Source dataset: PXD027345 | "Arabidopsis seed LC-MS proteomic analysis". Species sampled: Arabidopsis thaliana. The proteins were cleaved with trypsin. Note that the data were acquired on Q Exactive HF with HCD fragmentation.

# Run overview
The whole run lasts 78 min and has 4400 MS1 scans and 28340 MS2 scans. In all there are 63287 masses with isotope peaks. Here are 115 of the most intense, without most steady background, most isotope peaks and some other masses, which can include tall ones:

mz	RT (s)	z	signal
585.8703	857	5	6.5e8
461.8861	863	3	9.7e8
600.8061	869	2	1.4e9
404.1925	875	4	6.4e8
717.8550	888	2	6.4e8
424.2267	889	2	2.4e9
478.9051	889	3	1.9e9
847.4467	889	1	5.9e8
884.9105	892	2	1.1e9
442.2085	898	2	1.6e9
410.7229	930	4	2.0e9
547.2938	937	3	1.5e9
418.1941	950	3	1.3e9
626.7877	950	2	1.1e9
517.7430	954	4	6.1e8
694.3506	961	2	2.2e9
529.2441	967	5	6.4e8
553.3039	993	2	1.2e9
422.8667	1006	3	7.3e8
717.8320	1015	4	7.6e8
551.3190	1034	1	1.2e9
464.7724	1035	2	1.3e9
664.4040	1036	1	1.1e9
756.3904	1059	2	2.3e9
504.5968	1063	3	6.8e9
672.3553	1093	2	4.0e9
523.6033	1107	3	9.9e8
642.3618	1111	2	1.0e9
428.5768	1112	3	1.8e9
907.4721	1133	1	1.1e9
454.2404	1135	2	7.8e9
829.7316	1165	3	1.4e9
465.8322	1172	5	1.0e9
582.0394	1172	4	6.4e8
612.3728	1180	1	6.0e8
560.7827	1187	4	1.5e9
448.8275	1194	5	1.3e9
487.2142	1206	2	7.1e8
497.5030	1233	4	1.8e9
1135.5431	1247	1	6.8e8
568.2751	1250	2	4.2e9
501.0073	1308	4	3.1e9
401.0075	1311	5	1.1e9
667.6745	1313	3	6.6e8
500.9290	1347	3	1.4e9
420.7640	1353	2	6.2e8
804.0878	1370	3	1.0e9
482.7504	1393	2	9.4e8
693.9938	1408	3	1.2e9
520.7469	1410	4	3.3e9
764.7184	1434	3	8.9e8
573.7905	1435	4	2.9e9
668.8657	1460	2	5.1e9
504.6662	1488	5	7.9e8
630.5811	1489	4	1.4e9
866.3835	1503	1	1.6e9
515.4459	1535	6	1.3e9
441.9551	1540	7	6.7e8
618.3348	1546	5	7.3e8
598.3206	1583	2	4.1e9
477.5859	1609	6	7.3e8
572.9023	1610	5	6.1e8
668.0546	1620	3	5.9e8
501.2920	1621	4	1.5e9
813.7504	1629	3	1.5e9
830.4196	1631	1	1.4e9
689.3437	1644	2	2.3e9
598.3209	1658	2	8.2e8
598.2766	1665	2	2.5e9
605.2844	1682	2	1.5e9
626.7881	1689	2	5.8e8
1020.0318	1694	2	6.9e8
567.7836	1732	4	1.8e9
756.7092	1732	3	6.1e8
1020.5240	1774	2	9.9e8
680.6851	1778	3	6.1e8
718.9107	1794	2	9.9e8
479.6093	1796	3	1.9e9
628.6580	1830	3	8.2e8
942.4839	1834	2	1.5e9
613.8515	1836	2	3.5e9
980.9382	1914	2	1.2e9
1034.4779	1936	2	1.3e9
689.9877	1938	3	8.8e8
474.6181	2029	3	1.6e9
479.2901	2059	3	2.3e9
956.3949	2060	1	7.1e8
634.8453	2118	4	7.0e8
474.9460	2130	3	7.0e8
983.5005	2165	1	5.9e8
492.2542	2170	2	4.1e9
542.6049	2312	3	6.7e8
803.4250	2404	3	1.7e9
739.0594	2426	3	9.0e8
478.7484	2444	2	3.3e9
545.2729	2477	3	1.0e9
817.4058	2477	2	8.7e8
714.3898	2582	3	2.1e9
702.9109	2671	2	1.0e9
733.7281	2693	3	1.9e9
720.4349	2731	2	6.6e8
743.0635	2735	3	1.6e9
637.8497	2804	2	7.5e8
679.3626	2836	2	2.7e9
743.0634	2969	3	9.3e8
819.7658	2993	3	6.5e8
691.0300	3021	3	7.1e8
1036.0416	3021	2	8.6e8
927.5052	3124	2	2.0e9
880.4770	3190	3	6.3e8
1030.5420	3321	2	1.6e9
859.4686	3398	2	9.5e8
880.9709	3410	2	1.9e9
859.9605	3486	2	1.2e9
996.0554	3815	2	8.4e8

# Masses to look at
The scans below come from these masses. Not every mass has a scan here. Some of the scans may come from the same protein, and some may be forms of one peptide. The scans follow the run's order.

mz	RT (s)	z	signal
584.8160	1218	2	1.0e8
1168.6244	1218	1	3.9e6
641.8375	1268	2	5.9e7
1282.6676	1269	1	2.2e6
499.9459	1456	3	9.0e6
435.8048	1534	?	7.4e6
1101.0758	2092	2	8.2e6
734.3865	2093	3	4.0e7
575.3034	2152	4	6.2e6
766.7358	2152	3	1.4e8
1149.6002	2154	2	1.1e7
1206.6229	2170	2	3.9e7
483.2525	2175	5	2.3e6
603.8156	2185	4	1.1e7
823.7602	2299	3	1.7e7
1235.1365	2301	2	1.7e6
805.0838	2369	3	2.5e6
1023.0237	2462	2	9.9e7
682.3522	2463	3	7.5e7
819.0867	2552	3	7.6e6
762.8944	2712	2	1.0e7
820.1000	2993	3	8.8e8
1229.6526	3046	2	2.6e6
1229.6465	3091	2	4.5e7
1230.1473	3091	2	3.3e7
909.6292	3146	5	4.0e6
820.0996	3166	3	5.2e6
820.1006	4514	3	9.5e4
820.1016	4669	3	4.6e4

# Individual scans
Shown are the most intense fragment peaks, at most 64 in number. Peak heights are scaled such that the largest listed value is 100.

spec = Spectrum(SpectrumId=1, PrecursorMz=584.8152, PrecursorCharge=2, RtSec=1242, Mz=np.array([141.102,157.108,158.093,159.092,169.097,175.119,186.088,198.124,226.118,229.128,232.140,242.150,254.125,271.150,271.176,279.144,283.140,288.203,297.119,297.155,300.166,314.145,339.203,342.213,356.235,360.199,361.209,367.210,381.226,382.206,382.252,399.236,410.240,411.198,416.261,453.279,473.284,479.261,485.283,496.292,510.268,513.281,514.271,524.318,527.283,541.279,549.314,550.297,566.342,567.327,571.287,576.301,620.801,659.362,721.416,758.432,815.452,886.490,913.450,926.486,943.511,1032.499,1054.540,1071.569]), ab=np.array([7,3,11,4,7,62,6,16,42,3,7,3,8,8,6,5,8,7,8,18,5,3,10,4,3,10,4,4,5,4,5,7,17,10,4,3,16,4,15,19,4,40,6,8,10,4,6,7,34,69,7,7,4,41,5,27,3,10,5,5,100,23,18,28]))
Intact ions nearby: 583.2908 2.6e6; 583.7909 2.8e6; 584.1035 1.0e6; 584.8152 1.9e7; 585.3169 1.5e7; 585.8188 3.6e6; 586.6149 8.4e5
Annotation: 943.511 [y8]; 175.119 [y1]; 226.118 [b2]; 659.362 [y5]; 1071.569 [y9]; 758.432 [y6]; 1054.540 [y9-17]; 198.124 [a2]; 473.284 [y4]; 158.093 [y1-17]; 886.490 [y7]; 411.198 [b4]; 360.199 [y3]; 283.140 [b3]; 576.301 [p-17(2+)]; 232.140 [y2]; 399.236 [VWL internal]; 186.088 [QG internal]; 926.486 [y8-17]; 159.092 [W immonium]; 510.268 [b5]; 242.150 [LQ internal]; 157.108 [y1-18]; 314.145 [QGQ internal]
Sequence: PQGQVWLQGR
Estimated confidence: confident
Protein: 12S seed storage protein CRA1 (CRA1, P15455)

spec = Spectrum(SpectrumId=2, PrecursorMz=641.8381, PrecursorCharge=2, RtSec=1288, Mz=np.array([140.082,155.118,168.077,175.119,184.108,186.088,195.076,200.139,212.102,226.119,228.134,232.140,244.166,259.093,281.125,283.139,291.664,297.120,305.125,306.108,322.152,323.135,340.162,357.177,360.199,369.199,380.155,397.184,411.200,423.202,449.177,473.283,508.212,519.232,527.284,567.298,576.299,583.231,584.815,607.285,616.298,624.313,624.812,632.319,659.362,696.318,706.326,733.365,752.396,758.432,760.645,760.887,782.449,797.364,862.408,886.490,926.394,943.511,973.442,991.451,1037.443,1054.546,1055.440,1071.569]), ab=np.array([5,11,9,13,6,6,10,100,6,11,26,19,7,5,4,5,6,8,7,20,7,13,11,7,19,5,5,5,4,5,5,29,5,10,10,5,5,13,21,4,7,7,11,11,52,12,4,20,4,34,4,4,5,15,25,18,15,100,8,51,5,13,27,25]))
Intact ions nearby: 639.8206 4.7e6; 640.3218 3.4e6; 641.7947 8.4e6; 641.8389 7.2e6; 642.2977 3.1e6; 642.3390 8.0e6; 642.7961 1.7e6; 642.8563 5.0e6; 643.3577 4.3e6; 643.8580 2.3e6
Against scan 1, the neutral mass is about 114.05 Da heavier. The peaks in common include that scan's y2, y3, y4, y5, y6, y7, y8 and y9. Moved by the same mass: that scan's b2 to 340.162 (b3 here), b3 to 397.184 (b4 here), b5 to 624.313 (b6 here).
Annotation: 943.511 [y8]; 200.139 [QV-28 internal]; 659.362 [y5]; 758.432 [y6]; 473.283 [y4]; 228.134 [QV internal]; 1071.569 [y9]; 584.815 [y10(2+)]; 360.199 [y3]; 232.140 [y2]; 886.490 [y7]; 1054.546 [y9-17]; 323.135 [b3-17]; 175.119 [y1]; 340.162 [b3]; 226.119 [PQ internal]; 195.076 [b2-17]; 624.313 [b6]; 322.152 [b3-18]; 212.102 [b2]; 184.108 [a2]; 186.088 [QG internal]; 576.299 [y10-17(2+)]; 508.212 [b5-17]; 283.139 [PQG internal]; 380.155 [b4-17]; 397.184 [b4]; 607.285 [b6-17]; 411.200 [PQGQ internal]
Sequence: NPQGQVWLQGR
Estimated confidence: confident
Protein: 12S seed storage protein CRA1 (CRA1, P15455)

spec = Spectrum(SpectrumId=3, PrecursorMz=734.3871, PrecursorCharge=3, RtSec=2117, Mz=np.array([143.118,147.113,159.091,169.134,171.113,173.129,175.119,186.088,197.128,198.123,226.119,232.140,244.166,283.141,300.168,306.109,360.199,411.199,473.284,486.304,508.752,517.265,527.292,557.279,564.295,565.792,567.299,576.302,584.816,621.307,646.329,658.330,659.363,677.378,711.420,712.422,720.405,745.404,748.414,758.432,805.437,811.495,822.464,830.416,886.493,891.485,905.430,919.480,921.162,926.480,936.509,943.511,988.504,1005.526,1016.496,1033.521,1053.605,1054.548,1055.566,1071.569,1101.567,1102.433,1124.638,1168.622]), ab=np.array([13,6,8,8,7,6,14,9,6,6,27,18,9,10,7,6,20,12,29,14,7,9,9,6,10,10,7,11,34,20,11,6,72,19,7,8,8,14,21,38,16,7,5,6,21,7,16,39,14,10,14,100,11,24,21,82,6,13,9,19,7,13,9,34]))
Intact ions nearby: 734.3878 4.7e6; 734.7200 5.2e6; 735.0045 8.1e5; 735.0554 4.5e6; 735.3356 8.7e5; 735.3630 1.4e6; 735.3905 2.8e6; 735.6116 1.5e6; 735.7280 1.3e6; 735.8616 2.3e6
Relative to scan 2, this peptide measures about 918.48 Da heavier. The peaks in common include scan 2's y3, y4, y5, y6, y7, y8, y9 and y10(2+).
Annotation: 943.511 [y8]; 1033.521 [b9]; 659.363 [y5]; 919.480 [b8]; 758.432 [y6]; 1168.622 [y10]; 584.816 [y10(2+)]; 473.284 [y4]; 226.119 [PQ internal]; 1005.526 [a9]; 748.414 [b6]; 886.493 [y7]; 1016.496 [b9-17]; 621.307 [b11-17(2+)]; 360.199 [y3]; 677.378 [b5]; 1071.569 [y9]; 232.140 [y2]; 805.437 [b7]; 175.119 [y1]; 1054.548 [y9-17]; 411.199 [PQGQ internal]; 576.302 [y10-17(2+)]; 564.295 [b4]; 565.792 [b10(2+)]; 283.141 [PQG internal]; 926.480 [y8-17]; 186.088 [QG internal]; 517.265 [b9(2+)]; 159.091 [W immonium]; 891.485 [a8]; 508.752 [b9-17(2+)]; 658.330 [b12(2+)]; 198.123 [PQ-28 internal]; 557.279 [b10-17(2+)]
Sequence: RPFYLAGNNPQGQVWLQGR
Estimated confidence: confident
Protein: 12S seed storage protein CRA1 (CRA1, P15455)

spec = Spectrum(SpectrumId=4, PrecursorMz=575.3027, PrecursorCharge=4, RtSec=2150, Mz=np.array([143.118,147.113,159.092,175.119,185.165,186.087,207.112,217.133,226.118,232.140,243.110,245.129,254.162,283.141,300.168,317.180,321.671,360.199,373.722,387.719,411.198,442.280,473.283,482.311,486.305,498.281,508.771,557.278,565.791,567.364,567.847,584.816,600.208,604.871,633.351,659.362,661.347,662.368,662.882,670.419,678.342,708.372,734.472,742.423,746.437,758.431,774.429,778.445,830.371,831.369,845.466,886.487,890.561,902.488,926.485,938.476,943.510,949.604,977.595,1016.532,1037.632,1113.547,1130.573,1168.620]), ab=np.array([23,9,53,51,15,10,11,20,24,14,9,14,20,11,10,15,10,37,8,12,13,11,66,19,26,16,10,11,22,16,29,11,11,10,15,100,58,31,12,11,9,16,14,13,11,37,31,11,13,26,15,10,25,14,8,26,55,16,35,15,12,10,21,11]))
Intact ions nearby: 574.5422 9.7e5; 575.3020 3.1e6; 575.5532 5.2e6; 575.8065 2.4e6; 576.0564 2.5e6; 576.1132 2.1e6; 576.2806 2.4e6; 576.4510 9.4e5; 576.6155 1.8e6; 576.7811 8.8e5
Compared with scan 3, the neutral mass is about 97.04 Da heavier. Recurring here: that scan's y3, y4, y5, y6, y7, y8, y10 and y10(2+). Shifted by that mass: that scan's b4 to 661.347 (b5 here), b5 to 774.429 (b6 here), b6 to 845.466 (b7 here), b7 to 902.488 (b8 here), b8 to 1016.532 (b9 here).
Annotation: 659.362 [y5]; 473.283 [y4]; 661.347 [b5]; 943.510 [y8]; 159.092 [W immonium]; 175.119 [y1]; 758.431 [y6]; 360.199 [y3]; 774.429 [b6]; 226.118 [PQ internal]; 565.791 [b10(2+)]; 1130.573 [b10]; 254.162 [b2]; 217.133 [PF-28 internal]; 498.281 [b4]; 633.351 [a5]; 845.466 [b7]; 1016.532 [b9]; 232.140 [y2]; 902.488 [b8]; 245.129 [PF internal]; 411.198 [PQGQ internal]; 387.719 [b6(2+)]; 584.816 [y10(2+)]; 1168.620 [y10]; 557.278 [b10-17(2+)]; 746.437 [a6]; 283.141 [PQG internal]; 886.487 [y7]; 300.168 [WL internal]; 186.087 [QG internal]; 321.671 [y5-17(2+)]; 1113.547 [b10-17]; 508.771 [b9(2+)]; 243.110 [AGN internal]; 678.342 [b12(2+)]; 926.485 [y8-17]
Sequence: PRPFYLAGNNPQGQVWLQGR
Estimated confidence: confident
Protein: 12S seed storage protein CRA1 (CRA1, P15455)

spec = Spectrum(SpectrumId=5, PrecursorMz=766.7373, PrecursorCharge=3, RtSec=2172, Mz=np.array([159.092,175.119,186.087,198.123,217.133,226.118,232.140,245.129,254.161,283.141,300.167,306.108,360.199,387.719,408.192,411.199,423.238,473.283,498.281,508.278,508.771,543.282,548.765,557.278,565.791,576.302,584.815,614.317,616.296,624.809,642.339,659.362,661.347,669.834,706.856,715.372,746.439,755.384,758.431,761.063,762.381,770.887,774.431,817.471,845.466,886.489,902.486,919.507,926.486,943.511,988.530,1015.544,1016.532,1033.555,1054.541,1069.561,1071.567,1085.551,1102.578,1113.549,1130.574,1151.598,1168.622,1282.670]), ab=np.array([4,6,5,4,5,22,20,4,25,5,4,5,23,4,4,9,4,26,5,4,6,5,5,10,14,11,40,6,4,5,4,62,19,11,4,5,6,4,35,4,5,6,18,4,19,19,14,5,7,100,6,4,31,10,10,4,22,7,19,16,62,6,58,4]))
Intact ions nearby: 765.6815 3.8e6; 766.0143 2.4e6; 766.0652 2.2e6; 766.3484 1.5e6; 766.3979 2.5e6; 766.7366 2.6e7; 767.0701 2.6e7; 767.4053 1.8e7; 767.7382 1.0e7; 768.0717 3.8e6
The same neutral mass as scan 4, at another charge and at about the same time. Recurring here: scan 4's y3, y4, y5, y6, y7, y8, y10 and y10(2+).
Annotation: 943.511 [y8]; 1130.574 [b10]; 659.362 [y5]; 1168.622 [y10]; 584.815 [y10(2+)]; 758.431 [y6]; 1016.532 [b9]; 473.283 [y4]; 254.161 [b2]; 360.199 [y3]; 226.118 [PQ internal]; 1071.567 [y9]; 232.140 [y2]; 1102.578 [a10]; 661.347 [b5]; 845.466 [b7]; 886.489 [y7]; 774.431 [b6]; 1113.549 [b10-17]; 902.486 [b8]; 565.791 [b10(2+)]; 669.834 [b12-17(2+)]; 576.302 [y10-17(2+)]; 557.278 [b10-17(2+)]; 1054.541 [y9-17]; 411.199 [PQGQ internal]; 926.486 [y8-17]; 770.887 [b14(2+)]; 1151.598 [y10-17]; 175.119 [y1]; 508.771 [b9(2+)]; 614.317 [b11(2+)]; 746.439 [a6]; 988.530 [a9]; 217.133 [PF-28 internal]; 283.141 [PQG internal]; 186.087 [QG internal]; 498.281 [b4]; 817.471 [a7]; 423.238 [b7(2+)]; 198.123 [PQ-28 internal]; 761.063 [p-17(3+)]; 387.719 [b6(2+)]; 159.092 [W immonium]; 245.129 [PF internal]; 706.856 [b13(2+)]; 408.192 [PFY internal]; 1282.670 [y11]; 642.339 [y5-17]
Sequence: PRPFYLAGNNPQGQVWLQGR
Estimated confidence: confident
Protein: 12S seed storage protein CRA1 (CRA1, P15455)

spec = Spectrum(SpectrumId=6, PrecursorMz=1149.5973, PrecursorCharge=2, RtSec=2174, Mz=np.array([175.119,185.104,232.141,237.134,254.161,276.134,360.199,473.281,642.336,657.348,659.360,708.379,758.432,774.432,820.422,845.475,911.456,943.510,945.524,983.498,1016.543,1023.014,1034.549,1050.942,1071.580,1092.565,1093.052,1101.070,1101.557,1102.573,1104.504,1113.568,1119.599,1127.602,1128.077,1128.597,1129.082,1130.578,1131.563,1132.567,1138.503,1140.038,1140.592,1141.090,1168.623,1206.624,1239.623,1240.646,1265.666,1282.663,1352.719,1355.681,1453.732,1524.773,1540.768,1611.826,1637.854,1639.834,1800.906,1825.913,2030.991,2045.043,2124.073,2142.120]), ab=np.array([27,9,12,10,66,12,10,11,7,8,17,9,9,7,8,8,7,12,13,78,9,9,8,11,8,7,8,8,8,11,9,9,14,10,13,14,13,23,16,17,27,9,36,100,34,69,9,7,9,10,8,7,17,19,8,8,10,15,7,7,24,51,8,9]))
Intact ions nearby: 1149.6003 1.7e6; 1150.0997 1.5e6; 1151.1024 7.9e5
The same neutral mass as scan 4, in a different charge state and at about the same time. Recurring here: that scan's y1, y2, y3, y4, y5, y6, y8 and y10.
Annotation: 1141.090 [p-17(2+)]; 254.161 [b2]; 2045.043 [y18]; 1140.592 [p-18(2+)]; 1168.623 [y10]; 175.119 [y1]; 1130.578 [b10]; 1524.773 [y14]; 1453.732 [y13]; 659.360 [y5]; 1639.834 [b15]; 943.510 [y8]; 232.141 [y2]; 473.281 [y4]; 1102.573 [a10]; 1282.663 [y11]; 237.134 [b2-17]; 360.199 [y3]; 1637.854 [y15]; 1023.014 [y18(2+)]; 1016.543 [b9]; 758.432 [y6]; 1071.580 [y9]; 1101.070 [y19(2+)]; 845.475 [b7]; 820.422 [b15(2+)]; 2124.073 [b19]; 1540.768 [b14]; 1092.565 [y19-17(2+)]; 1800.906 [y16]; 1825.913 [b16]; 1355.681 [b12]; 774.432 [b6]; 642.336 [y5-17]
Sequence: PRPFYLAGNNPQGQVWLQGR
Estimated confidence: confident
Protein: 12S seed storage protein CRA1 (CRA1, P15455)

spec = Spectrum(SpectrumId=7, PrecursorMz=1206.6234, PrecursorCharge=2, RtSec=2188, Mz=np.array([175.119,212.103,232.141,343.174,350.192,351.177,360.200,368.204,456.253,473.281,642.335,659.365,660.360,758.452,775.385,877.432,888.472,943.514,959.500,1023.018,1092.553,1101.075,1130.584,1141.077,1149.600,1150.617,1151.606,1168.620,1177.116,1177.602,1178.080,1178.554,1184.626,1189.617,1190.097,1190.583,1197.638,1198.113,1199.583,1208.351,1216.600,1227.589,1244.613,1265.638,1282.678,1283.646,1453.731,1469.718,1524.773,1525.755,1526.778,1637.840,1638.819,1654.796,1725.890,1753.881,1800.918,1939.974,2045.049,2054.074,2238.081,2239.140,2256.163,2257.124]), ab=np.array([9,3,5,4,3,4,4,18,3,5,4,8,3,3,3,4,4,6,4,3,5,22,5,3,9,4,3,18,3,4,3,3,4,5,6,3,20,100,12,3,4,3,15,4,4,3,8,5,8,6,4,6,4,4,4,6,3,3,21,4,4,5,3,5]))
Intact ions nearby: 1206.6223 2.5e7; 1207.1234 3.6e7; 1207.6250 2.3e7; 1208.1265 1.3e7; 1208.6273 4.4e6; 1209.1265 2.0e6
Against scan 5, this peptide measures about 114.04 Da heavier. The peaks in common include that scan's y1, y2, y3, y4, y5, y8, y10 and y11. Moved by the same mass: that scan's b2 to 368.204 (b3 here), b5 to 775.385 (b6 here), b6 to 888.472 (b7 here), b7 to 959.500 (b8 here), b9 to 1130.584 (b10 here).
Annotation: 1198.113 [p-17(2+)]; 1101.075 [y19(2+)]; 2045.049 [y18]; 1197.638 [p-18(2+)]; 1168.620 [y10]; 368.204 [b3]; 1244.613 [b11]; 175.119 [y1]; 1149.600 [y20(2+)]; 1453.731 [y13]; 659.365 [y5]; 1524.773 [y14]; 1753.881 [b16]; 943.514 [y8]; 1637.840 [y15]; 1092.553 [y19-17(2+)]; 232.141 [y2]; 1130.584 [b10]; 1469.718 [b13]; 473.281 [y4]; 343.174 [y3-17]; 642.335 [y5-17]; 1282.678 [y11]; 959.500 [b8]; 351.177 [b3-17]; 2238.081 [b20]; 360.200 [y3]; 1526.778 [b14]; 1654.796 [b15]; 1265.638 [y11-17]; 877.432 [b16(2+)]; 888.472 [b7]; 1725.890 [a16]; 212.103 [b2]; 1141.077 [y20-17(2+)]; 456.253 [y4-17]; 1023.018 [y18(2+)]; 1939.974 [b17]; 775.385 [b6]; 350.192 [b3-18]; 1227.589 [b11-17]; 1151.606 [y10-17]; 1800.918 [y16]
Sequence: NPRPFYLAGNNPQGQVWLQGR
Estimated confidence: confident
Protein: 12S seed storage protein CRA1 (CRA1, P15455)

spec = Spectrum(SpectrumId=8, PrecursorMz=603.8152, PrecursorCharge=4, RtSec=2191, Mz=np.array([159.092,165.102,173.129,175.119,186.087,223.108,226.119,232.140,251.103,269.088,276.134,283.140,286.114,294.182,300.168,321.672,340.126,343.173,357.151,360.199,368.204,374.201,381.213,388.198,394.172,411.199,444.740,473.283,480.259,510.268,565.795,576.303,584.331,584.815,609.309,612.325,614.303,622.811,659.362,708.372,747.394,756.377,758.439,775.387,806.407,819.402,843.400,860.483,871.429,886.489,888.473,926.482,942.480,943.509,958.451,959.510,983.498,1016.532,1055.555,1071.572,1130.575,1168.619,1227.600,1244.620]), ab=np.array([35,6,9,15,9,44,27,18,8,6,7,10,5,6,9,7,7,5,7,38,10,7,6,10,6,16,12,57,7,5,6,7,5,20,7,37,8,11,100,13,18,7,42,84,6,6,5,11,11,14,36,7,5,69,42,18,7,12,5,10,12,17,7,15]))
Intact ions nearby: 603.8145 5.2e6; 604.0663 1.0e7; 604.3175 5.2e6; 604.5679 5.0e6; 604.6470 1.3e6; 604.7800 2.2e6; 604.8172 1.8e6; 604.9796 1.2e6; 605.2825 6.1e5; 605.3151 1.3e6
The same neutral mass as scan 7, at another charge and at about the same time. The peaks in common include scan 7's b11, y1, y2, y3, y4, y5, y8 and y10.
Annotation: 659.362 [y5]; 775.387 [b6]; 943.509 [y8]; 473.283 [y4]; 360.199 [y3]; 612.325 [b5]; 888.473 [b7]; 159.092 [W immonium]; 226.119 [PQ internal]; 584.815 [y10(2+)]; 232.140 [y2]; 959.510 [b8]; 747.394 [a6]; 1168.619 [y10]; 411.199 [PQGQ internal]; 175.119 [y1]; 1244.620 [b11]; 886.489 [y7]; 1016.532 [b9]; 444.740 [b7(2+)]; 1130.575 [b10]; 622.811 [b11(2+)]; 860.483 [a7]; 368.204 [b3]; 283.140 [PQG internal]; 1071.572 [y9]; 388.198 [b6(2+)]; 186.087 [QG internal]; 614.303 [b11-17(2+)]; 926.482 [y8-17]; 321.672 [y5-17(2+)]; 576.303 [y10-17(2+)]; 480.259 [b8(2+)]; 1227.600 [b11-17]; 357.151 [AGNN internal]; 819.402 [b15-17(2+)]; 565.795 [b10(2+)]; 343.173 [y3-17]; 510.268 [PQGQV internal]; 942.480 [b8-17]; 584.331 [a5]; 286.114 [GNN internal]
Sequence: NPRPFYLAGNNPQGQVWLQGR
Estimated confidence: confident
Protein: 12S seed storage protein CRA1 (CRA1, P15455)

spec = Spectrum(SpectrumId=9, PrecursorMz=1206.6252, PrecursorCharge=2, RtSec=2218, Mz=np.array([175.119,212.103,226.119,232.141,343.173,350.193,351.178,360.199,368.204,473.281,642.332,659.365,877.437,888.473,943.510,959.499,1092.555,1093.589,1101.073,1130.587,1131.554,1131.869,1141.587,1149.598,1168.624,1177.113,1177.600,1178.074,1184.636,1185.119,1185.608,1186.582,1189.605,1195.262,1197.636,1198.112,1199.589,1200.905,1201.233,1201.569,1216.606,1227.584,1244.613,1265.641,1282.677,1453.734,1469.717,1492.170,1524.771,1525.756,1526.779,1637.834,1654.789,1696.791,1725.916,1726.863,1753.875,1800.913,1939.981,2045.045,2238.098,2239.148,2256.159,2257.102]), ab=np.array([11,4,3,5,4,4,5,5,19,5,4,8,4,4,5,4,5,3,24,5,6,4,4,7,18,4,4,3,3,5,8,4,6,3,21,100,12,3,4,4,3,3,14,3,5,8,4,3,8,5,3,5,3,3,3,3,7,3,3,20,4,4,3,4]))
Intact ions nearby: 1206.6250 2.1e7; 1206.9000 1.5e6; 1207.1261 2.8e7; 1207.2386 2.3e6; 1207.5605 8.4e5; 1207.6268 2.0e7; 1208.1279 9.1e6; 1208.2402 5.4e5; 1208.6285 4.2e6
The same precursor as scan 7. Shared peaks include scan 7's y11, y13, y14, y15, y16, y18, y19(2+) and y20(2+).
Annotation: 1198.112 [p-17(2+)]; 1101.073 [y19(2+)]; 1197.636 [p-18(2+)]; 2045.045 [y18]; 368.204 [b3]; 1168.624 [y10]; 1244.613 [b11]; 175.119 [y1]; 659.365 [y5]; 1453.734 [y13]; 1524.771 [y14]; 1149.598 [y20(2+)]; 1753.875 [b16]; 1092.555 [y19-17(2+)]; 232.141 [y2]; 473.281 [y4]; 943.510 [y8]; 1637.834 [y15]; 351.178 [b3-17]; 1130.587 [b10]; 360.199 [y3]; 1282.677 [y11]; 1469.717 [b13]; 877.437 [b16(2+)]; 343.173 [y3-17]; 642.332 [y5-17]; 212.103 [b2]; 350.193 [b3-18]; 959.499 [b8]; 888.473 [b7]; 2238.098 [b20]; 1526.779 [b14]; 1265.641 [y11-17]; 1227.584 [b11-17]; 1654.789 [b15]; 1939.981 [b17]; 226.119 [PQ internal]; 1800.913 [y16]
Sequence: NPRPFYLAGNNPQGQVWLQGR
Estimated confidence: confident
Protein: 12S seed storage protein CRA1 (CRA1, P15455)

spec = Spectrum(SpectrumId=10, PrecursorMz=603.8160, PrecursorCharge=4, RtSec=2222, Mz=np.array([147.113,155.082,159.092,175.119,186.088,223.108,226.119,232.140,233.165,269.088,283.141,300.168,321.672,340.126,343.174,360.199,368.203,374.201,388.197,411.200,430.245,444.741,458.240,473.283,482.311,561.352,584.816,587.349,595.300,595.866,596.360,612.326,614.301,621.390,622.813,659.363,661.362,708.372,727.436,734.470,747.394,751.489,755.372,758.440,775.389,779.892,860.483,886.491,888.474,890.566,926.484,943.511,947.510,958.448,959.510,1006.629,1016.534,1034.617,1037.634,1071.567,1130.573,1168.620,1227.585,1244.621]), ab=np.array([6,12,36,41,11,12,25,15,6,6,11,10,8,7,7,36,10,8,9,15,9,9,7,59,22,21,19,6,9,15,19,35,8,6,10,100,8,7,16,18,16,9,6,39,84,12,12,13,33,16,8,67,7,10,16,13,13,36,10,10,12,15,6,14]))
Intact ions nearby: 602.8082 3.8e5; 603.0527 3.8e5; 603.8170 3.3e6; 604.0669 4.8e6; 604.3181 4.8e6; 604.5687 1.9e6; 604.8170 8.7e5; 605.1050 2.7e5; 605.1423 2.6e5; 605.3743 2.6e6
The same neutral mass as scan 9, at another charge and at about the same time. Recurring here: scan 9's b11, y1, y2, y3, y4, y5, y8 and y10.
Annotation: 659.363 [y5]; 775.389 [b6]; 943.511 [y8]; 473.283 [y4]; 175.119 [y1]; 159.092 [W immonium]; 360.199 [y3]; 612.326 [b5]; 888.474 [b7]; 226.119 [PQ internal]; 584.816 [y10(2+)]; 747.394 [a6]; 959.510 [b8]; 232.140 [y2]; 1168.620 [y10]; 411.200 [PQGQ internal]; 1244.621 [b11]; 886.491 [y7]; 1016.534 [b9]; 1130.573 [b10]; 860.483 [a7]; 283.141 [PQG internal]; 186.088 [QG internal]; 622.813 [b11(2+)]; 368.203 [b3]; 1071.567 [y9]; 444.741 [b7(2+)]; 388.197 [b6(2+)]; 595.300 [b5-17]; 926.484 [y8-17]; 614.301 [b11-17(2+)]; 321.672 [y5-17(2+)]; 343.174 [y3-17]; 1227.585 [b11-17]; 755.372 [b14-17(2+)]
Sequence: NPRPFYLAGNNPQGQVWLQGR
Estimated confidence: confident
Protein: 12S seed storage protein CRA1 (CRA1, P15455)

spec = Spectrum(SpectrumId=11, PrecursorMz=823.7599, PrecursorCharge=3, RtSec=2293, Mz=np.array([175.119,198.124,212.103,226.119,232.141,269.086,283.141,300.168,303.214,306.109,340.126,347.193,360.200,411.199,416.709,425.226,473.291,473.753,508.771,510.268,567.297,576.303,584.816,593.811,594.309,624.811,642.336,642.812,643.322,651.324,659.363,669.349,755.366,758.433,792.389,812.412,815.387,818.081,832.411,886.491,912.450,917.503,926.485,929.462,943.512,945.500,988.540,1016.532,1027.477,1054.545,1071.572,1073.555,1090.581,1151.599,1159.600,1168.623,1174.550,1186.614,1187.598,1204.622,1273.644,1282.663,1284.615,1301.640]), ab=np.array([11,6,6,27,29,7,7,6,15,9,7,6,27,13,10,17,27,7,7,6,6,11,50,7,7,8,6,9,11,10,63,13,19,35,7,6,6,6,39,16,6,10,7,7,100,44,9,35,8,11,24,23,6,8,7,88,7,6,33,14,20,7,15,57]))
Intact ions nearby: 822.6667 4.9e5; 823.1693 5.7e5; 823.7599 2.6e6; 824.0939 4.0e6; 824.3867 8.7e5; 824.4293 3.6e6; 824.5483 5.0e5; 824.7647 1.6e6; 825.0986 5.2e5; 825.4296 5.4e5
Against scan 9, this peptide measures about 57.02 Da heavier. Recurring here: scan 9's y1, y2, y3, y5, y8, y10 and y11. Moved by the same mass: scan 9's b3 to 425.226, b7 to 945.500, b8 to 1016.532, b10 to 1187.598, b11 to 1301.640.
Annotation: 943.512 [y8]; 1168.623 [y10]; 659.363 [y5]; 1301.640 [b11]; 584.816 [y10(2+)]; 945.500 [b7]; 832.411 [b6]; 1016.532 [b8]; 758.433 [y6]; 1187.598 [b10]; 232.141 [y2]; 226.119 [PQ internal]; 360.200 [y3]; 1071.572 [y9]; 1073.555 [b9]; 1273.644 [a11]; 755.366 [b13-17(2+)]; 425.226 [b3]; 886.491 [y7]; 1284.615 [b11-17]; 669.349 [b5]; 411.199 [PQGQ internal]; 576.303 [y10-17(2+)]; 1054.545 [y9-17]; 175.119 [y1]; 917.503 [a7]; 416.709 [b6(2+)]; 651.324 [b11(2+)]; 642.812 [b11-17(2+)]; 988.540 [a8]; 1151.599 [y10-17]; 283.141 [PQG internal]; 594.309 [b10(2+)]; 508.771 [b8(2+)]; 792.389 [b14(2+)]; 926.485 [y8-17]; 1282.663 [y11]; 1159.600 [a10]; 818.081 [p-17(3+)]; 510.268 [PQGQV internal]; 642.336 [y5-17]; 815.387 [b6-17]; 198.124 [PQ-28 internal]; 212.103 [NP internal]
Sequence: [Carbamidomethyl]-NPRPFYLAGNNPQGQVWLQGR
Estimated confidence: possible
Protein: 12S seed storage protein CRA1 (CRA1, P15455), if the peptide is right

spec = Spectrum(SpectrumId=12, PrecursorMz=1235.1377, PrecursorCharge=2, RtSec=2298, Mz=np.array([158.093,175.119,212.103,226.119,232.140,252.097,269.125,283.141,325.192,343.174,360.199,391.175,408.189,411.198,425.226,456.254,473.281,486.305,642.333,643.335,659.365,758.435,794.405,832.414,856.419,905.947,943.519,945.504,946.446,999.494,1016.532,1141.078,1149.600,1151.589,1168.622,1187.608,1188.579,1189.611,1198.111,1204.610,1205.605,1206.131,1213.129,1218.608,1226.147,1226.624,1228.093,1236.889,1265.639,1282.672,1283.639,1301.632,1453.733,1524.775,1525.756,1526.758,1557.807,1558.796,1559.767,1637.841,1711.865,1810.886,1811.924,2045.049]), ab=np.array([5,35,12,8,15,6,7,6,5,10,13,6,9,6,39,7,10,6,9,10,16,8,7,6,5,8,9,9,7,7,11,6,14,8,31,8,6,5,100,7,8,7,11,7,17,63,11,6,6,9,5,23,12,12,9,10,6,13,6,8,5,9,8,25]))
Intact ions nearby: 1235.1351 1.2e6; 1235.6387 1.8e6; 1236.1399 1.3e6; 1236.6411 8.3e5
Against scan 9, this peptide measures about 57.03 Da heavier. The peaks in common include that scan's y8, y10, y11, y13, y14, y15, y18 and y20(2+). Moved by the same mass: scan 9's b2 to 269.125, b3 to 425.226, b7 to 945.504, b8 to 1016.532, b10 to 1187.608.
Annotation: 1226.624 [p-17(2+)]; 425.226 [b3]; 175.119 [y1]; 1168.622 [y10]; 2045.049 [y18]; 1301.632 [b11]; 1226.147 [p-18(2+)]; 659.365 [y5]; 232.140 [y2]; 1149.600 [y20(2+)]; 360.199 [y3]; 1453.733 [y13]; 212.103 [NP internal]; 1524.775 [y14]; 1016.532 [b8]; 343.174 [y3-17]; 1526.758 [b13]; 473.281 [y4]; 408.189 [PFY internal]; 1810.886 [b16]; 642.333 [y5-17]; 1282.672 [y11]; 945.504 [b7]; 943.519 [y8]; 226.119 [PQ internal]; 1637.841 [y15]; 758.435 [y6]; 1151.589 [y10-17]; 1187.608 [b10]; 905.947 [b16(2+)]; 269.125 [b2]; 999.494 [b8-17]; 456.254 [y4-17]; 832.414 [b6]; 411.198 [PQGQ internal]; 1141.078 [y20-17(2+)]; 1265.639 [y11-17]; 283.141 [PQG internal]; 252.097 [b2-17]; 158.093 [y1-17]; 856.419 [b15(2+)]; 1283.639 [b11-18]
Sequence: [Carbamidomethyl]-NPRPFYLAGNNPQGQVWLQGR
Estimated confidence: probable
Protein: 12S seed storage protein CRA1 (CRA1, P15455)

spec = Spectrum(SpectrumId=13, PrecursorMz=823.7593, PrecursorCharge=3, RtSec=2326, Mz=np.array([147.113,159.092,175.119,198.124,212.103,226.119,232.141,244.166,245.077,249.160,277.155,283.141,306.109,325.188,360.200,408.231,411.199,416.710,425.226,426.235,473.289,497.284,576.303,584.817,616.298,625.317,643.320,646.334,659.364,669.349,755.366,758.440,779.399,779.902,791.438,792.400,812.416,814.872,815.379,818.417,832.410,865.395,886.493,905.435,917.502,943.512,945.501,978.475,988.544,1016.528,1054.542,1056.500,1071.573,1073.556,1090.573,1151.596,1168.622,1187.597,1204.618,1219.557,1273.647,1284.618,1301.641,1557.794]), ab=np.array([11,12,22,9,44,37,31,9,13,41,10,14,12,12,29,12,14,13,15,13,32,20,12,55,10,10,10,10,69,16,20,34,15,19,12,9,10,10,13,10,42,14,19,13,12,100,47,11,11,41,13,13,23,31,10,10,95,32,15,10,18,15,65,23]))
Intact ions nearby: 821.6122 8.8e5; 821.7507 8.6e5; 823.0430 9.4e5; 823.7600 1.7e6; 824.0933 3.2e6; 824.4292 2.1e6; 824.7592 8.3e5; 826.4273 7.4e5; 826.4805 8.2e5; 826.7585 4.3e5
The same neutral mass as scan 12, at another charge and at about the same time. The peaks in common include that scan's y1, y2, y3, y4, y5, y6, y8 and y10.
Annotation: 943.512 [y8]; 1168.622 [y10]; 659.364 [y5]; 1301.641 [b11]; 584.817 [y10(2+)]; 945.501 [b7]; 212.103 [NP internal]; 832.410 [b6]; 249.160 [YL-28 internal]; 1016.528 [b8]; 226.119 [PQ internal]; 758.440 [y6]; 1187.597 [b10]; 473.289 [y4]; 232.141 [y2]; 1073.556 [b9]; 360.200 [y3]; 1071.573 [y9]; 175.119 [y1]; 755.366 [b13-17(2+)]; 886.493 [y7]; 1273.647 [a11]; 669.349 [b5]; 1284.618 [b11-17]; 425.226 [b3]; 283.141 [PQG internal]; 411.199 [PQGQ internal]; 1054.542 [y9-17]; 815.379 [b6-17]; 416.710 [b6(2+)]; 159.092 [W immonium]; 917.502 [a7]; 576.303 [y10-17(2+)]; 988.544 [a8]; 277.155 [YL internal]; 1151.596 [y10-17]; 198.124 [PQ-28 internal]
Sequence: [Carbamidomethyl]-NPRPFYLAGNNPQGQVWLQGR
Estimated confidence: possible
Protein: 12S seed storage protein CRA1 (CRA1, P15455), if the peptide is right

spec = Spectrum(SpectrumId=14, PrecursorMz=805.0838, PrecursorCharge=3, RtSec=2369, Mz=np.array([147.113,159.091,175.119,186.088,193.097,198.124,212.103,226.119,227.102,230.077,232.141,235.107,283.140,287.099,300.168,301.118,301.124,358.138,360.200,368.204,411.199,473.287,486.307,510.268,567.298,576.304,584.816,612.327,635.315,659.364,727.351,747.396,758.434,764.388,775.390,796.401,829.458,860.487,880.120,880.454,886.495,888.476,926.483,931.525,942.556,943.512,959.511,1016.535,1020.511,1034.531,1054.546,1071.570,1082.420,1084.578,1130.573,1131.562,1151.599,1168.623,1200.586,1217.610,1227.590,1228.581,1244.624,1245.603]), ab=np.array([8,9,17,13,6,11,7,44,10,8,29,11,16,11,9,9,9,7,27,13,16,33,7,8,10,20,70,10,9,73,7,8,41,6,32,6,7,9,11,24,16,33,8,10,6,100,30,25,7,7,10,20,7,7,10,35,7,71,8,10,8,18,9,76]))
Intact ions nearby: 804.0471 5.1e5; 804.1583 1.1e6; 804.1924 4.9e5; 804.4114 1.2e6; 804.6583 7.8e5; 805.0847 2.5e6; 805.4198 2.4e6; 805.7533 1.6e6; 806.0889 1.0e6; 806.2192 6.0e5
Annotation: 943.512 [y8]; 659.364 [y5]; 1168.623 [y10]; 584.816 [y10(2+)]; 226.119 [PQ internal]; 758.434 [y6]; 888.476 [b7]; 473.287 [y4]; 775.390 [b6]; 959.511 [b8]; 232.141 [y2]; 360.200 [y3]; 1016.535 [b9]; 576.304 [y10-17(2+)]; 1071.570 [y9]; 175.119 [y1]; 411.199 [PQGQ internal]; 886.495 [y7]; 283.140 [PQG internal]; 368.204 [b3]; 186.088 [QG internal]; 198.124 [PQ-28 internal]; 612.327 [b5]; 1130.573 [b10]; 1054.546 [y9-17]; 159.091 [W immonium]; 1244.624 [b11]; 510.268 [PQGQV internal]; 926.483 [y8-17]; 1227.590 [b11-17]; 747.396 [a6]; 1151.599 [y10-17]; 212.103 [b2]
Sequence: NPRPFYLAGNNPQGQVWLQGR isolated at M+1
Estimated confidence: possible
Runners-up: NPRPFYLAGN[Deamidated]NPQGQVWLQGR - unlikely; NPRPFYLAGNN[Deamidated]PQGQVWLQGR - unlikely
Protein: 12S seed storage protein CRA1 (CRA1, P15455)

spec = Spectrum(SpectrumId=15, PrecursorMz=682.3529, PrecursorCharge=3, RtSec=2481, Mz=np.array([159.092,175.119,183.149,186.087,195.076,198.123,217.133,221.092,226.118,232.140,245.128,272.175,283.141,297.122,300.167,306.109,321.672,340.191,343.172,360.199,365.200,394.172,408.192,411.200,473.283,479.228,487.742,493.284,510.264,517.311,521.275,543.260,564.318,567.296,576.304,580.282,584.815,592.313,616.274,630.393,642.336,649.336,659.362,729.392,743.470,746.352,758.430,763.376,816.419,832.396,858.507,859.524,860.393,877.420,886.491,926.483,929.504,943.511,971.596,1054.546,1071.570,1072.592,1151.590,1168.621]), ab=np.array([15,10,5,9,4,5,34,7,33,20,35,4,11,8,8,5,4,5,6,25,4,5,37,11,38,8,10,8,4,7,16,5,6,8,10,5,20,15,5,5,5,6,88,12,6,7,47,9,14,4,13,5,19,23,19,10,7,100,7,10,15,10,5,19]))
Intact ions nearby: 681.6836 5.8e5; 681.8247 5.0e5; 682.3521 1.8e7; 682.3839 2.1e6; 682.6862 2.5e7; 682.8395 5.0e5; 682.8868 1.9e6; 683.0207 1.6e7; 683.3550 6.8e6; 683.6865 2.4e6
Against scan 3, the neutral mass is about 156.10 Da lighter. Recurring here: that scan's y4, y5, y6, y7, y8, y9, y10 and y10(2+). Shifted by that mass: scan 3's b4 to 408.192 (b3 here), b5 to 521.275 (b4 here), b6 to 592.313 (b5 here), b7 to 649.336 (b6 here), b8 to 763.376 (b7 here).
Annotation: 943.511 [y8]; 659.362 [y5]; 758.430 [y6]; 473.283 [y4]; 408.192 [b3]; 245.128 [b2]; 217.133 [a2]; 226.118 [PQ internal]; 360.199 [y3]; 877.420 [b8]; 232.140 [y2]; 584.815 [y10(2+)]; 1168.621 [y10]; 860.393 [b8-17]; 886.491 [y7]; 521.275 [b4]; 159.092 [W immonium]; 1071.570 [y9]; 592.313 [b5]; 283.141 [PQG internal]; 411.200 [PQGQ internal]; 1054.546 [y9-17]; 926.483 [y8-17]; 175.119 [y1]; 576.304 [y10-17(2+)]; 763.376 [b7]; 186.087 [QG internal]; 493.284 [a4]; 746.352 [b7-17]; 343.172 [y3-17]; 649.336 [b6]; 564.318 [a5]; 642.336 [y5-17]; 1151.590 [y10-17]; 198.123 [PQ-28 internal]; 321.672 [y5-17(2+)]; 510.264 [PQGQV internal]
Sequence: PFYLAGNNPQGQVWLQGR
Estimated confidence: confident
Protein: 12S seed storage protein CRA1 (CRA1, P15455)

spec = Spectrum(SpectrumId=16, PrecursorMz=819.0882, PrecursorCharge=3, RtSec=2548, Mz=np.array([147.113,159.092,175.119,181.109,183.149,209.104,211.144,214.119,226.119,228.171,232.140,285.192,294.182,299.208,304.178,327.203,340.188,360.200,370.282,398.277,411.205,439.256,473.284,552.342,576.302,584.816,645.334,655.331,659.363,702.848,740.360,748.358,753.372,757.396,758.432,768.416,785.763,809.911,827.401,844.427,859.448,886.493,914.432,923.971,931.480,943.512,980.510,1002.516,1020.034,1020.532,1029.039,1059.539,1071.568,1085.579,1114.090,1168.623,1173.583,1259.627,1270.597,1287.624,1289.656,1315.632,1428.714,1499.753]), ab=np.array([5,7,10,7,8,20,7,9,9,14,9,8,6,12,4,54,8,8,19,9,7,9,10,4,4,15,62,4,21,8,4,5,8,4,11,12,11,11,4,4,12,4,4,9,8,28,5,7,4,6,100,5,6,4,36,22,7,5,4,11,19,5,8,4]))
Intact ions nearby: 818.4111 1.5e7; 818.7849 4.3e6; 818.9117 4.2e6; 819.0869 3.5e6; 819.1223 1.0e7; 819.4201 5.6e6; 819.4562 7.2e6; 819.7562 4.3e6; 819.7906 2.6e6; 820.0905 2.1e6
Compared with scan 12, this peptide measures about 14.02 Da lighter. Recurring here: that scan's y1, y2, y3, y4, y5, y6, y8 and y10. Moved by the same mass: that scan's b7 to 931.480, b8 to 1002.516, b10 to 1173.583, b11 to 1287.624.
Annotation: 943.512 [y8]; 1168.623 [y10]; 659.363 [y5]; 584.816 [y10(2+)]; 758.432 [y6]; 1287.624 [b11]; 473.284 [y4]; 175.119 [y1]; 232.140 [y2]; 360.200 [y3]; 931.480 [b7]; 1002.516 [b8]; 1173.583 [b10]; 159.092 [W immonium]; 1071.568 [y9]; 1259.627 [a11]; 1059.539 [b9]; 748.358 [b13-17(2+)]; 886.493 [y7]; 1270.597 [b11-17]; 655.331 [b5]; 576.302 [y10-17(2+)]
Sequence: [Carbamyl]-NPRPFYLAGNNPQGQVWLQGR
Estimated confidence: likely
Protein: 12S seed storage protein CRA1 (CRA1, P15455), if the peptide is right

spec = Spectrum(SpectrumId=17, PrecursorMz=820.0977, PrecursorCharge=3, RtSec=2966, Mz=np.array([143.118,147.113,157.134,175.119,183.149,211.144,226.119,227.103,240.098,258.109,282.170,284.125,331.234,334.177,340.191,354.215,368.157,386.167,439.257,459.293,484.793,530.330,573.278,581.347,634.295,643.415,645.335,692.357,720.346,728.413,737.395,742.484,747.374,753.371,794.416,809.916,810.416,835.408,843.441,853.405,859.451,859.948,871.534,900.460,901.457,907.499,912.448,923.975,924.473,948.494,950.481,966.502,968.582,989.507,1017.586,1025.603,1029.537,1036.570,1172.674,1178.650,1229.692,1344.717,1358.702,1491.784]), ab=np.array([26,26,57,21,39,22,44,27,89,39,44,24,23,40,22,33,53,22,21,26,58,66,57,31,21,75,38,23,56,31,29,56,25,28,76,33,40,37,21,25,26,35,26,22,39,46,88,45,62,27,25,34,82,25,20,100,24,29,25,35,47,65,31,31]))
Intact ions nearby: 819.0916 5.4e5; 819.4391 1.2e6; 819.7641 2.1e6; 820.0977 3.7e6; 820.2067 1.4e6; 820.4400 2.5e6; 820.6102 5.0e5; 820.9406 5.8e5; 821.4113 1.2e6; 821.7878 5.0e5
Annotation: 1025.603 [y10]; 240.098 [b2-18]; 968.582 [y9]; 643.415 [y6]; 530.330 [y5]; 1344.717 [y13]; 484.793 [y9(2+)]; 742.484 [y7]; 368.157 [b3-18]; 1229.692 [y12]; 226.119 [QP internal]; 258.109 [b2]; 835.408 [b7-18]; 966.502 [b8]; 354.215 [PQK internal]; 728.413 [PQKNIF internal]; 1491.784 [y14]; 737.395 [y14-18(2+)]; 1036.570 [y19(2+)]; 227.103 [PE internal]; 948.494 [b8-18]; 871.534 [y8]; 147.113 [y1]; 459.293 [y4]; 1172.674 [y11]; 284.125 [GPE internal]; 331.234 [y3]; 386.167 [b3]; 439.257 [PEVI internal]
Sequence: EQQPQKNIFN[Deamidated]GFGPEVIAQALK isolated at M+1
Estimated confidence: probable
Protein: 12S seed storage protein CRA1 (CRA1, P15455)

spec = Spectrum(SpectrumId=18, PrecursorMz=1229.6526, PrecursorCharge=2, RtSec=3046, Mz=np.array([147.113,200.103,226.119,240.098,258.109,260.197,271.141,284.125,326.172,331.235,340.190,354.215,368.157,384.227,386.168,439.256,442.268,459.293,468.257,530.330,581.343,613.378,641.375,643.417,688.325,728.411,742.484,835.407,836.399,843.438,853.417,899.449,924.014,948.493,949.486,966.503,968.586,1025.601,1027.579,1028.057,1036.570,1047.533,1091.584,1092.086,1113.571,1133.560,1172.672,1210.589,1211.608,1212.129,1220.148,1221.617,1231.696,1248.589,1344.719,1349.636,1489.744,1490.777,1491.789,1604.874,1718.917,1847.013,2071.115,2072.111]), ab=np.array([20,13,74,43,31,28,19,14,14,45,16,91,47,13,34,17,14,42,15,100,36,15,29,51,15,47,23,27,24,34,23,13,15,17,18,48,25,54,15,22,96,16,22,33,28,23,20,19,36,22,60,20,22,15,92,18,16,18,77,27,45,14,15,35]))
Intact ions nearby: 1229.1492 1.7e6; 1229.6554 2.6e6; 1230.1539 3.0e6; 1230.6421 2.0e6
Annotation: 530.330 [y5]; 1036.570 [y19(2+)]; 1344.719 [y13]; 354.215 [PQK internal]; 1491.789 [y14]; 226.119 [QP internal]; 1220.148 [p-18(2+)]; 1025.601 [y10]; 643.417 [y6]; 966.503 [b8]; 728.411 [PQKNIF internal]; 368.157 [b3-18]; 331.235 [y3]; 1718.917 [y16]; 240.098 [b2-18]; 459.293 [y4]; 581.343 [PQKNI internal]; 2072.111 [y19]; 386.168 [b3]; 1092.086 [y20-17(2+)]; 258.109 [b2]; 1113.571 [b9]; 260.197 [y2]; 835.407 [b7-18]; 1604.874 [y15]; 968.586 [y9]; 836.399 [b7-17]; 742.484 [y7]; 853.417 [b7]; 1028.057 [y19-17(2+)]; 1091.584 [y20-18(2+)]; 1172.672 [y11]; 147.113 [y1]; 271.141 [AQA internal]; 1210.589 [b10-18]; 439.256 [PEVI internal]; 948.493 [b8-18]; 468.257 [PQKN internal]; 924.014 [y17(2+)]; 1847.013 [y17]; 284.125 [GPE internal]; 442.268 [y4-17]; 326.172 [PEV internal]; 200.103 [AQ internal]; 384.227 [IAQA internal]
Sequence: EQQPQKNIFN[Deamidated]GFGPEVIAQALK isolated at M+1
Estimated confidence: probable
Protein: 12S seed storage protein CRA1 (CRA1, P15455)

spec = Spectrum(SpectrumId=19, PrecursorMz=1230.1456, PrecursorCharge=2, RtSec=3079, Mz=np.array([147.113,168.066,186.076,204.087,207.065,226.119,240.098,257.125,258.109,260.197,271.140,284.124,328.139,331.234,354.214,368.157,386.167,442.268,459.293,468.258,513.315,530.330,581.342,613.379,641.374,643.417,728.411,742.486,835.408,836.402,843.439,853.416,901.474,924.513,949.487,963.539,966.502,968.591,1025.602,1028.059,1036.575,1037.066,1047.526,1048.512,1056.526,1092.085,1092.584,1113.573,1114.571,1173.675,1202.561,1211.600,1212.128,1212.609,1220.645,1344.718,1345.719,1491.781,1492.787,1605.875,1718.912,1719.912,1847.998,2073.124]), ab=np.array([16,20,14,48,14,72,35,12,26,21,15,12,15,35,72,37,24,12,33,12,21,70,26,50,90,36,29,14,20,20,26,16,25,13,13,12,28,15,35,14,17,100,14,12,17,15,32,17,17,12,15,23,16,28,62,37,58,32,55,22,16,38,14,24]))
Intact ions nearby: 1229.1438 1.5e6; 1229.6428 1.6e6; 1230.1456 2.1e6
Annotation: 354.214 [PQK internal]; 530.330 [y5]; 1345.719 [y13 isotope]; 1492.787 [y14 isotope]; 1719.912 [y16 isotope]; 368.157 [b3-18]; 1344.718 [y13]; 643.417 [y6]; 1025.602 [y10]; 240.098 [b2-18]; 331.234 [y3]; 459.293 [y4]; 1092.584 [y20-17(2+) isotope]; 1491.781 [y14]; 728.411 [PQKNIF internal]; 966.502 [b8]; 258.109 [b2]; 581.342 [PQKNI internal]; 386.167 [b3]; 260.197 [y2]; 835.408 [b7-18]; 1114.571 [b9 isotope]; 1113.573 [b9]; 147.113 [y1]; 853.416 [b7]; 1718.912 [y16]; 1092.085 [y20-17(2+)]; 271.140 [AQA internal]; 742.486 [y7]; 1028.059 [y19-17(2+)]; 442.268 [y4-17]; 284.124 [GPE internal]; 468.258 [PQKN internal]
Sequence: EQQPQKNIFN[Deamidated]GFGPEVIAQALK isolated at M+2
Estimated confidence: probable
Protein: 12S seed storage protein CRA1 (CRA1, P15455)

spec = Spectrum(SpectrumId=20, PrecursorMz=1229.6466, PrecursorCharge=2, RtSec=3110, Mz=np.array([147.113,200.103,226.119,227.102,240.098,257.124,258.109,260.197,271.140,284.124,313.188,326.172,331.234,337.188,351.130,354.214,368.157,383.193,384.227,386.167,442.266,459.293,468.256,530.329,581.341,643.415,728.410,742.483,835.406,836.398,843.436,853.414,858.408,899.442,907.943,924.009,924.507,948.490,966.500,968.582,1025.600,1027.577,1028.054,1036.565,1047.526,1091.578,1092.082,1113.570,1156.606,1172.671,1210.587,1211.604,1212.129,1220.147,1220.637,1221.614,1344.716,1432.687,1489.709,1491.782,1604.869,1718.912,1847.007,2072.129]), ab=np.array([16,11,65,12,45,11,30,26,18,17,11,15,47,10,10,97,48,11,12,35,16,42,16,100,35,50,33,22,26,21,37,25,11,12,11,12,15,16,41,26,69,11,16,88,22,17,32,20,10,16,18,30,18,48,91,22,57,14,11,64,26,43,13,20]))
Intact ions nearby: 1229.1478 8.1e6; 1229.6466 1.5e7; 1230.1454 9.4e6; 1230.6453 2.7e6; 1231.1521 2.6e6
Annotation: 530.329 [y5]; 354.214 [PQK internal]; 1220.637 [p-17(2+)]; 1036.565 [y19(2+)]; 1025.600 [y10]; 226.119 [QP internal]; 1491.782 [y14]; 1344.716 [y13]; 643.415 [y6]; 368.157 [b3-18]; 1220.147 [p-18(2+)]; 331.234 [y3]; 240.098 [b2-18]; 1718.912 [y16]; 459.293 [y4]; 966.500 [b8]; 386.167 [b3]; 581.341 [PQKNI internal]; 728.410 [PQKNIF internal]; 1092.082 [y20-17(2+)]; 258.109 [b2]; 968.582 [y9]; 835.406 [b7-18]; 1604.869 [y15]; 260.197 [y2]; 853.414 [b7]; 742.483 [y7]; 836.398 [b7-17]; 1113.570 [b9]; 2072.129 [y19]; 271.140 [AQA internal]; 1210.587 [b10-18]; 284.124 [GPE internal]; 1091.578 [y20-18(2+)]; 948.490 [b8-18]; 147.113 [y1]; 442.266 [y4-17]; 1028.054 [y19-17(2+)]; 468.256 [PQKN internal]; 1172.671 [y11]; 924.507 [y17(2+) isotope]; 326.172 [PEV internal]; 1432.687 [b12]; 1847.007 [y17]; 384.227 [IAQA internal]; 227.102 [PE internal]; 924.009 [y17(2+)]; 858.408 [b15(2+)]; 907.943 [b16(2+)]; 1489.709 [b13]; 383.193 [GPEV internal]; 200.103 [AQ internal]; 257.124 [QQ internal]; 313.188 [IAQ internal]
Sequence: EQQPQKNIFN[Deamidated]GFGPEVIAQALK isolated at M+1
Estimated confidence: probable
Protein: 12S seed storage protein CRA1 (CRA1, P15455)

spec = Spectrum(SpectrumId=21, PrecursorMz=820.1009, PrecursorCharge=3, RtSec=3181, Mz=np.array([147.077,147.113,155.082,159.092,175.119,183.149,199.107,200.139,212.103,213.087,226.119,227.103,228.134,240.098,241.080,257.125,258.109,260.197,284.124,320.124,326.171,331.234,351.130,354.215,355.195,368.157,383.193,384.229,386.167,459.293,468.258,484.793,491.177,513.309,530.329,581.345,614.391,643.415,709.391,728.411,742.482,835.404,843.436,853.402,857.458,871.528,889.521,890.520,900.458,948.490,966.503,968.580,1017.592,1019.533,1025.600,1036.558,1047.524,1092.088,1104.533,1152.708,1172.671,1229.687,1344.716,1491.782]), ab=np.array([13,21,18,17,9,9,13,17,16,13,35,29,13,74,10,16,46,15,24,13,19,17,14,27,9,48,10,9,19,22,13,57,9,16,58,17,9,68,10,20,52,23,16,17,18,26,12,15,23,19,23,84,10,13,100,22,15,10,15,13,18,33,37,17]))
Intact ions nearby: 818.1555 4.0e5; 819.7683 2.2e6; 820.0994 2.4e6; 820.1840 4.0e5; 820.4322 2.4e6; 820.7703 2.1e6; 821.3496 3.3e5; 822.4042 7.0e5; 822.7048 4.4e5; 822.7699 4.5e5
Annotation: 1025.600 [y10]; 968.580 [y9]; 240.098 [b2-18]; 643.415 [y6]; 530.329 [y5]; 484.793 [y9(2+)]; 742.482 [y7]; 368.157 [b3-18]; 258.109 [b2]; 1344.716 [y13]; 226.119 [QP internal]; 1229.687 [y12]; 227.103 [PE internal]; 354.215 [PQK internal]; 871.528 [y8]; 284.124 [GPE internal]; 966.503 [b8]; 835.404 [b7-18]; 1036.558 [y19(2+)]; 459.293 [y4]; 147.113 [y1]; 728.411 [PQKNIF internal]; 386.167 [b3]; 948.490 [b8-18]; 326.171 [PEV internal]; 155.082 [GP internal]; 1172.671 [y11]; 581.345 [PQKNI internal]; 1491.782 [y14]; 331.234 [y3]; 200.139 [NI-28 internal]; 257.125 [QQ internal]; 513.309 [y10(2+)]; 260.197 [y2]; 228.134 [NI internal]; 320.124 [FN[Deamidated]G internal]; 199.107 [PE-28 internal]; 468.258 [PQKN internal]; 383.193 [GPEV internal]; 1092.088 [y20-17(2+)]; 241.080 [b2-17]
Sequence: EQQPQKNIFN[Deamidated]GFGPEVIAQALK isolated at M+1
Estimated confidence: probable
Protein: 12S seed storage protein CRA1 (CRA1, P15455)

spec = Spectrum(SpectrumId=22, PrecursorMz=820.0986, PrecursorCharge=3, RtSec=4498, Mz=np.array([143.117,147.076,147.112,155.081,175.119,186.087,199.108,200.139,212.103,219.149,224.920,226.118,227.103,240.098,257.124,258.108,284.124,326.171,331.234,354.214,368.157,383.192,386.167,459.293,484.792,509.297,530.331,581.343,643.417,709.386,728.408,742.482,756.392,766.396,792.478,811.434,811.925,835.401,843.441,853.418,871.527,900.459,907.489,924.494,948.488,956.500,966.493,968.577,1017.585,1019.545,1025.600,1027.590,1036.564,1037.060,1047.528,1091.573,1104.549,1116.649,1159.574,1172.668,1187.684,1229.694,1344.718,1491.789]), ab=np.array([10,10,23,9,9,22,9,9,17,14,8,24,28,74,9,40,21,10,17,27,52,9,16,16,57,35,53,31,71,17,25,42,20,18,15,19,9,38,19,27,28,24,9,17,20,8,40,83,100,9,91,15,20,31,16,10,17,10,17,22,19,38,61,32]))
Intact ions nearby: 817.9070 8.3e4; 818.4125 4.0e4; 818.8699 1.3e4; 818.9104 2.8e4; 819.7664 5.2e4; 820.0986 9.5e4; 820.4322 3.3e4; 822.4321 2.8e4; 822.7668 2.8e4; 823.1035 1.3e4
Annotation: 1025.600 [y10]; 968.577 [y9]; 240.098 [b2-18]; 643.417 [y6]; 1344.718 [y13]; 484.792 [y9(2+)]; 530.331 [y5]; 368.157 [b3-18]; 742.482 [y7]; 258.108 [b2]; 966.493 [b8]; 1229.694 [y12]; 835.401 [b7-18]; 1491.789 [y14]; 581.343 [PQKNI internal]; 1037.060 [y19(2+) isotope]; 871.527 [y8]; 227.103 [PE internal]; 354.214 [PQK internal]; 853.418 [b7]; 728.408 [PQKNIF internal]; 226.118 [QP internal]; 147.112 [y1]; 1172.668 [y11]; 284.124 [GPE internal]; 948.488 [b8-18]; 1036.564 [y19(2+)]; 331.234 [y3]; 386.167 [b3]; 459.293 [y4]; 326.171 [PEV internal]; 257.124 [QQ internal]; 383.192 [GPEV internal]; 155.081 [GP internal]; 199.108 [PE-28 internal]
Sequence: EQQPQKNIFN[Deamidated]GFGPEVIAQALK isolated at M+1
Estimated confidence: probable
Protein: 12S seed storage protein CRA1 (CRA1, P15455)

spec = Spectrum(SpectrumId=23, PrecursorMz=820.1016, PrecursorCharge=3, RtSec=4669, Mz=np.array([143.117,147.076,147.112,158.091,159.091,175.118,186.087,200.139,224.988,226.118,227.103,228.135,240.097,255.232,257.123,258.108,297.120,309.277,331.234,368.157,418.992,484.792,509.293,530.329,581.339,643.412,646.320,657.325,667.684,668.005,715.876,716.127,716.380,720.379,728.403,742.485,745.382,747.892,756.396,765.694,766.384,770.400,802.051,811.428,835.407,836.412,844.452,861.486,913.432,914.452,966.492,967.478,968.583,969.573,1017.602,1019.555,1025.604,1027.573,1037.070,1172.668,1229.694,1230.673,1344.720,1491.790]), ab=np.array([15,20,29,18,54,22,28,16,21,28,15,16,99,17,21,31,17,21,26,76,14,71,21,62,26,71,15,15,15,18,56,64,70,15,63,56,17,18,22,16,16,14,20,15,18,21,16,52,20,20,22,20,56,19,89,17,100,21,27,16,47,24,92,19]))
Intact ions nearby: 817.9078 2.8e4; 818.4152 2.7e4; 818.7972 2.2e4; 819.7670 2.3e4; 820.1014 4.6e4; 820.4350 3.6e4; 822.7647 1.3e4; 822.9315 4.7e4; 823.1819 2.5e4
Annotation: 1025.604 [y10]; 240.097 [b2-18]; 1344.720 [y13]; 368.157 [b3-18]; 643.412 [y6]; 484.792 [y9(2+)]; 530.329 [y5]; 968.583 [y9]; 742.485 [y7]; 1229.694 [y12]; 258.108 [b2]; 147.112 [y1]; 226.118 [QP internal]; 581.339 [PQKNI internal]; 331.234 [y3]; 966.492 [b8]; 836.412 [b7-18 isotope]; 257.123 [QQ internal]; 1027.573 [y19-18(2+)]; 1491.790 [y14]; 835.407 [b7-18]; 1172.668 [y11]; 228.135 [NI internal]; 200.139 [NI-28 internal]; 227.103 [PE internal]
Sequence: EQQPQKNIFN[Deamidated]GFGPEVIAQALK isolated at M+1
Estimated confidence: probable
Protein: 12S seed storage protein CRA1 (CRA1, P15455)

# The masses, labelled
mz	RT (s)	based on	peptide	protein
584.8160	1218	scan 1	PQGQVWLQGR	CRA1
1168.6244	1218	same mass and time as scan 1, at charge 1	PQGQVWLQGR	CRA1
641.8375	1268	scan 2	NPQGQVWLQGR	CRA1
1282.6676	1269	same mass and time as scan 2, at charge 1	NPQGQVWLQGR	CRA1
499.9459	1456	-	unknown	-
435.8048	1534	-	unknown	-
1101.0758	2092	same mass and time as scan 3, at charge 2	RPFYLAGNNPQGQVWLQGR	CRA1
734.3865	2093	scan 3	RPFYLAGNNPQGQVWLQGR	CRA1
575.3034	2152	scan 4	PRPFYLAGNNPQGQVWLQGR	CRA1
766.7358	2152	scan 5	PRPFYLAGNNPQGQVWLQGR	CRA1
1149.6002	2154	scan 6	PRPFYLAGNNPQGQVWLQGR	CRA1
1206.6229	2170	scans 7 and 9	NPRPFYLAGNNPQGQVWLQGR	CRA1
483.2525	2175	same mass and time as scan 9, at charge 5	NPRPFYLAGNNPQGQVWLQGR	CRA1
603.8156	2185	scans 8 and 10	NPRPFYLAGNNPQGQVWLQGR	CRA1
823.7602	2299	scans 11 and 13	[Carbamidomethyl]-NPRPFYLAGNNPQGQVWLQGR (uncertain)	CRA1, if the peptide is right
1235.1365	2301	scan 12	[Carbamidomethyl]-NPRPFYLAGNNPQGQVWLQGR	CRA1
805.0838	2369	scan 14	NPRPFYLAGNNPQGQVWLQGR isolated at M+1 (modification uncertain)	CRA1
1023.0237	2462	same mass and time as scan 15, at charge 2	PFYLAGNNPQGQVWLQGR	CRA1
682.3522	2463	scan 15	PFYLAGNNPQGQVWLQGR	CRA1
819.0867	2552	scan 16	[Carbamyl]-NPRPFYLAGNNPQGQVWLQGR (uncertain)	CRA1, if the peptide is right
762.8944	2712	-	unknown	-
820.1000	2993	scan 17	EQQPQKNIFN[Deamidated]GFGPEVIAQALK isolated at M+1	CRA1
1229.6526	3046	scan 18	EQQPQKNIFN[Deamidated]GFGPEVIAQALK isolated at M+1	CRA1
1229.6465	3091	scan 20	EQQPQKNIFN[Deamidated]GFGPEVIAQALK isolated at M+1	CRA1
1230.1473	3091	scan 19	EQQPQKNIFN[Deamidated]GFGPEVIAQALK isolated at M+2	CRA1
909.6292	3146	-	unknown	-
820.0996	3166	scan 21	EQQPQKNIFN[Deamidated]GFGPEVIAQALK isolated at M+1	CRA1
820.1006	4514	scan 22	EQQPQKNIFN[Deamidated]GFGPEVIAQALK isolated at M+1	CRA1
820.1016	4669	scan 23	EQQPQKNIFN[Deamidated]GFGPEVIAQALK isolated at M+1	CRA1

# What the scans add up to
- Scans 1, 2, 3, 4, 5, 6, 7, 8, 9, 10, 12, 14, 15, 17, 18, 19, 20, 21, 22 and 23: 7 peptides of 12S seed storage protein CRA1 (CRA1, P15455). These scans cover residues 187-229 of its 472 residues. Scans 11, 13 and 16 may belong here too.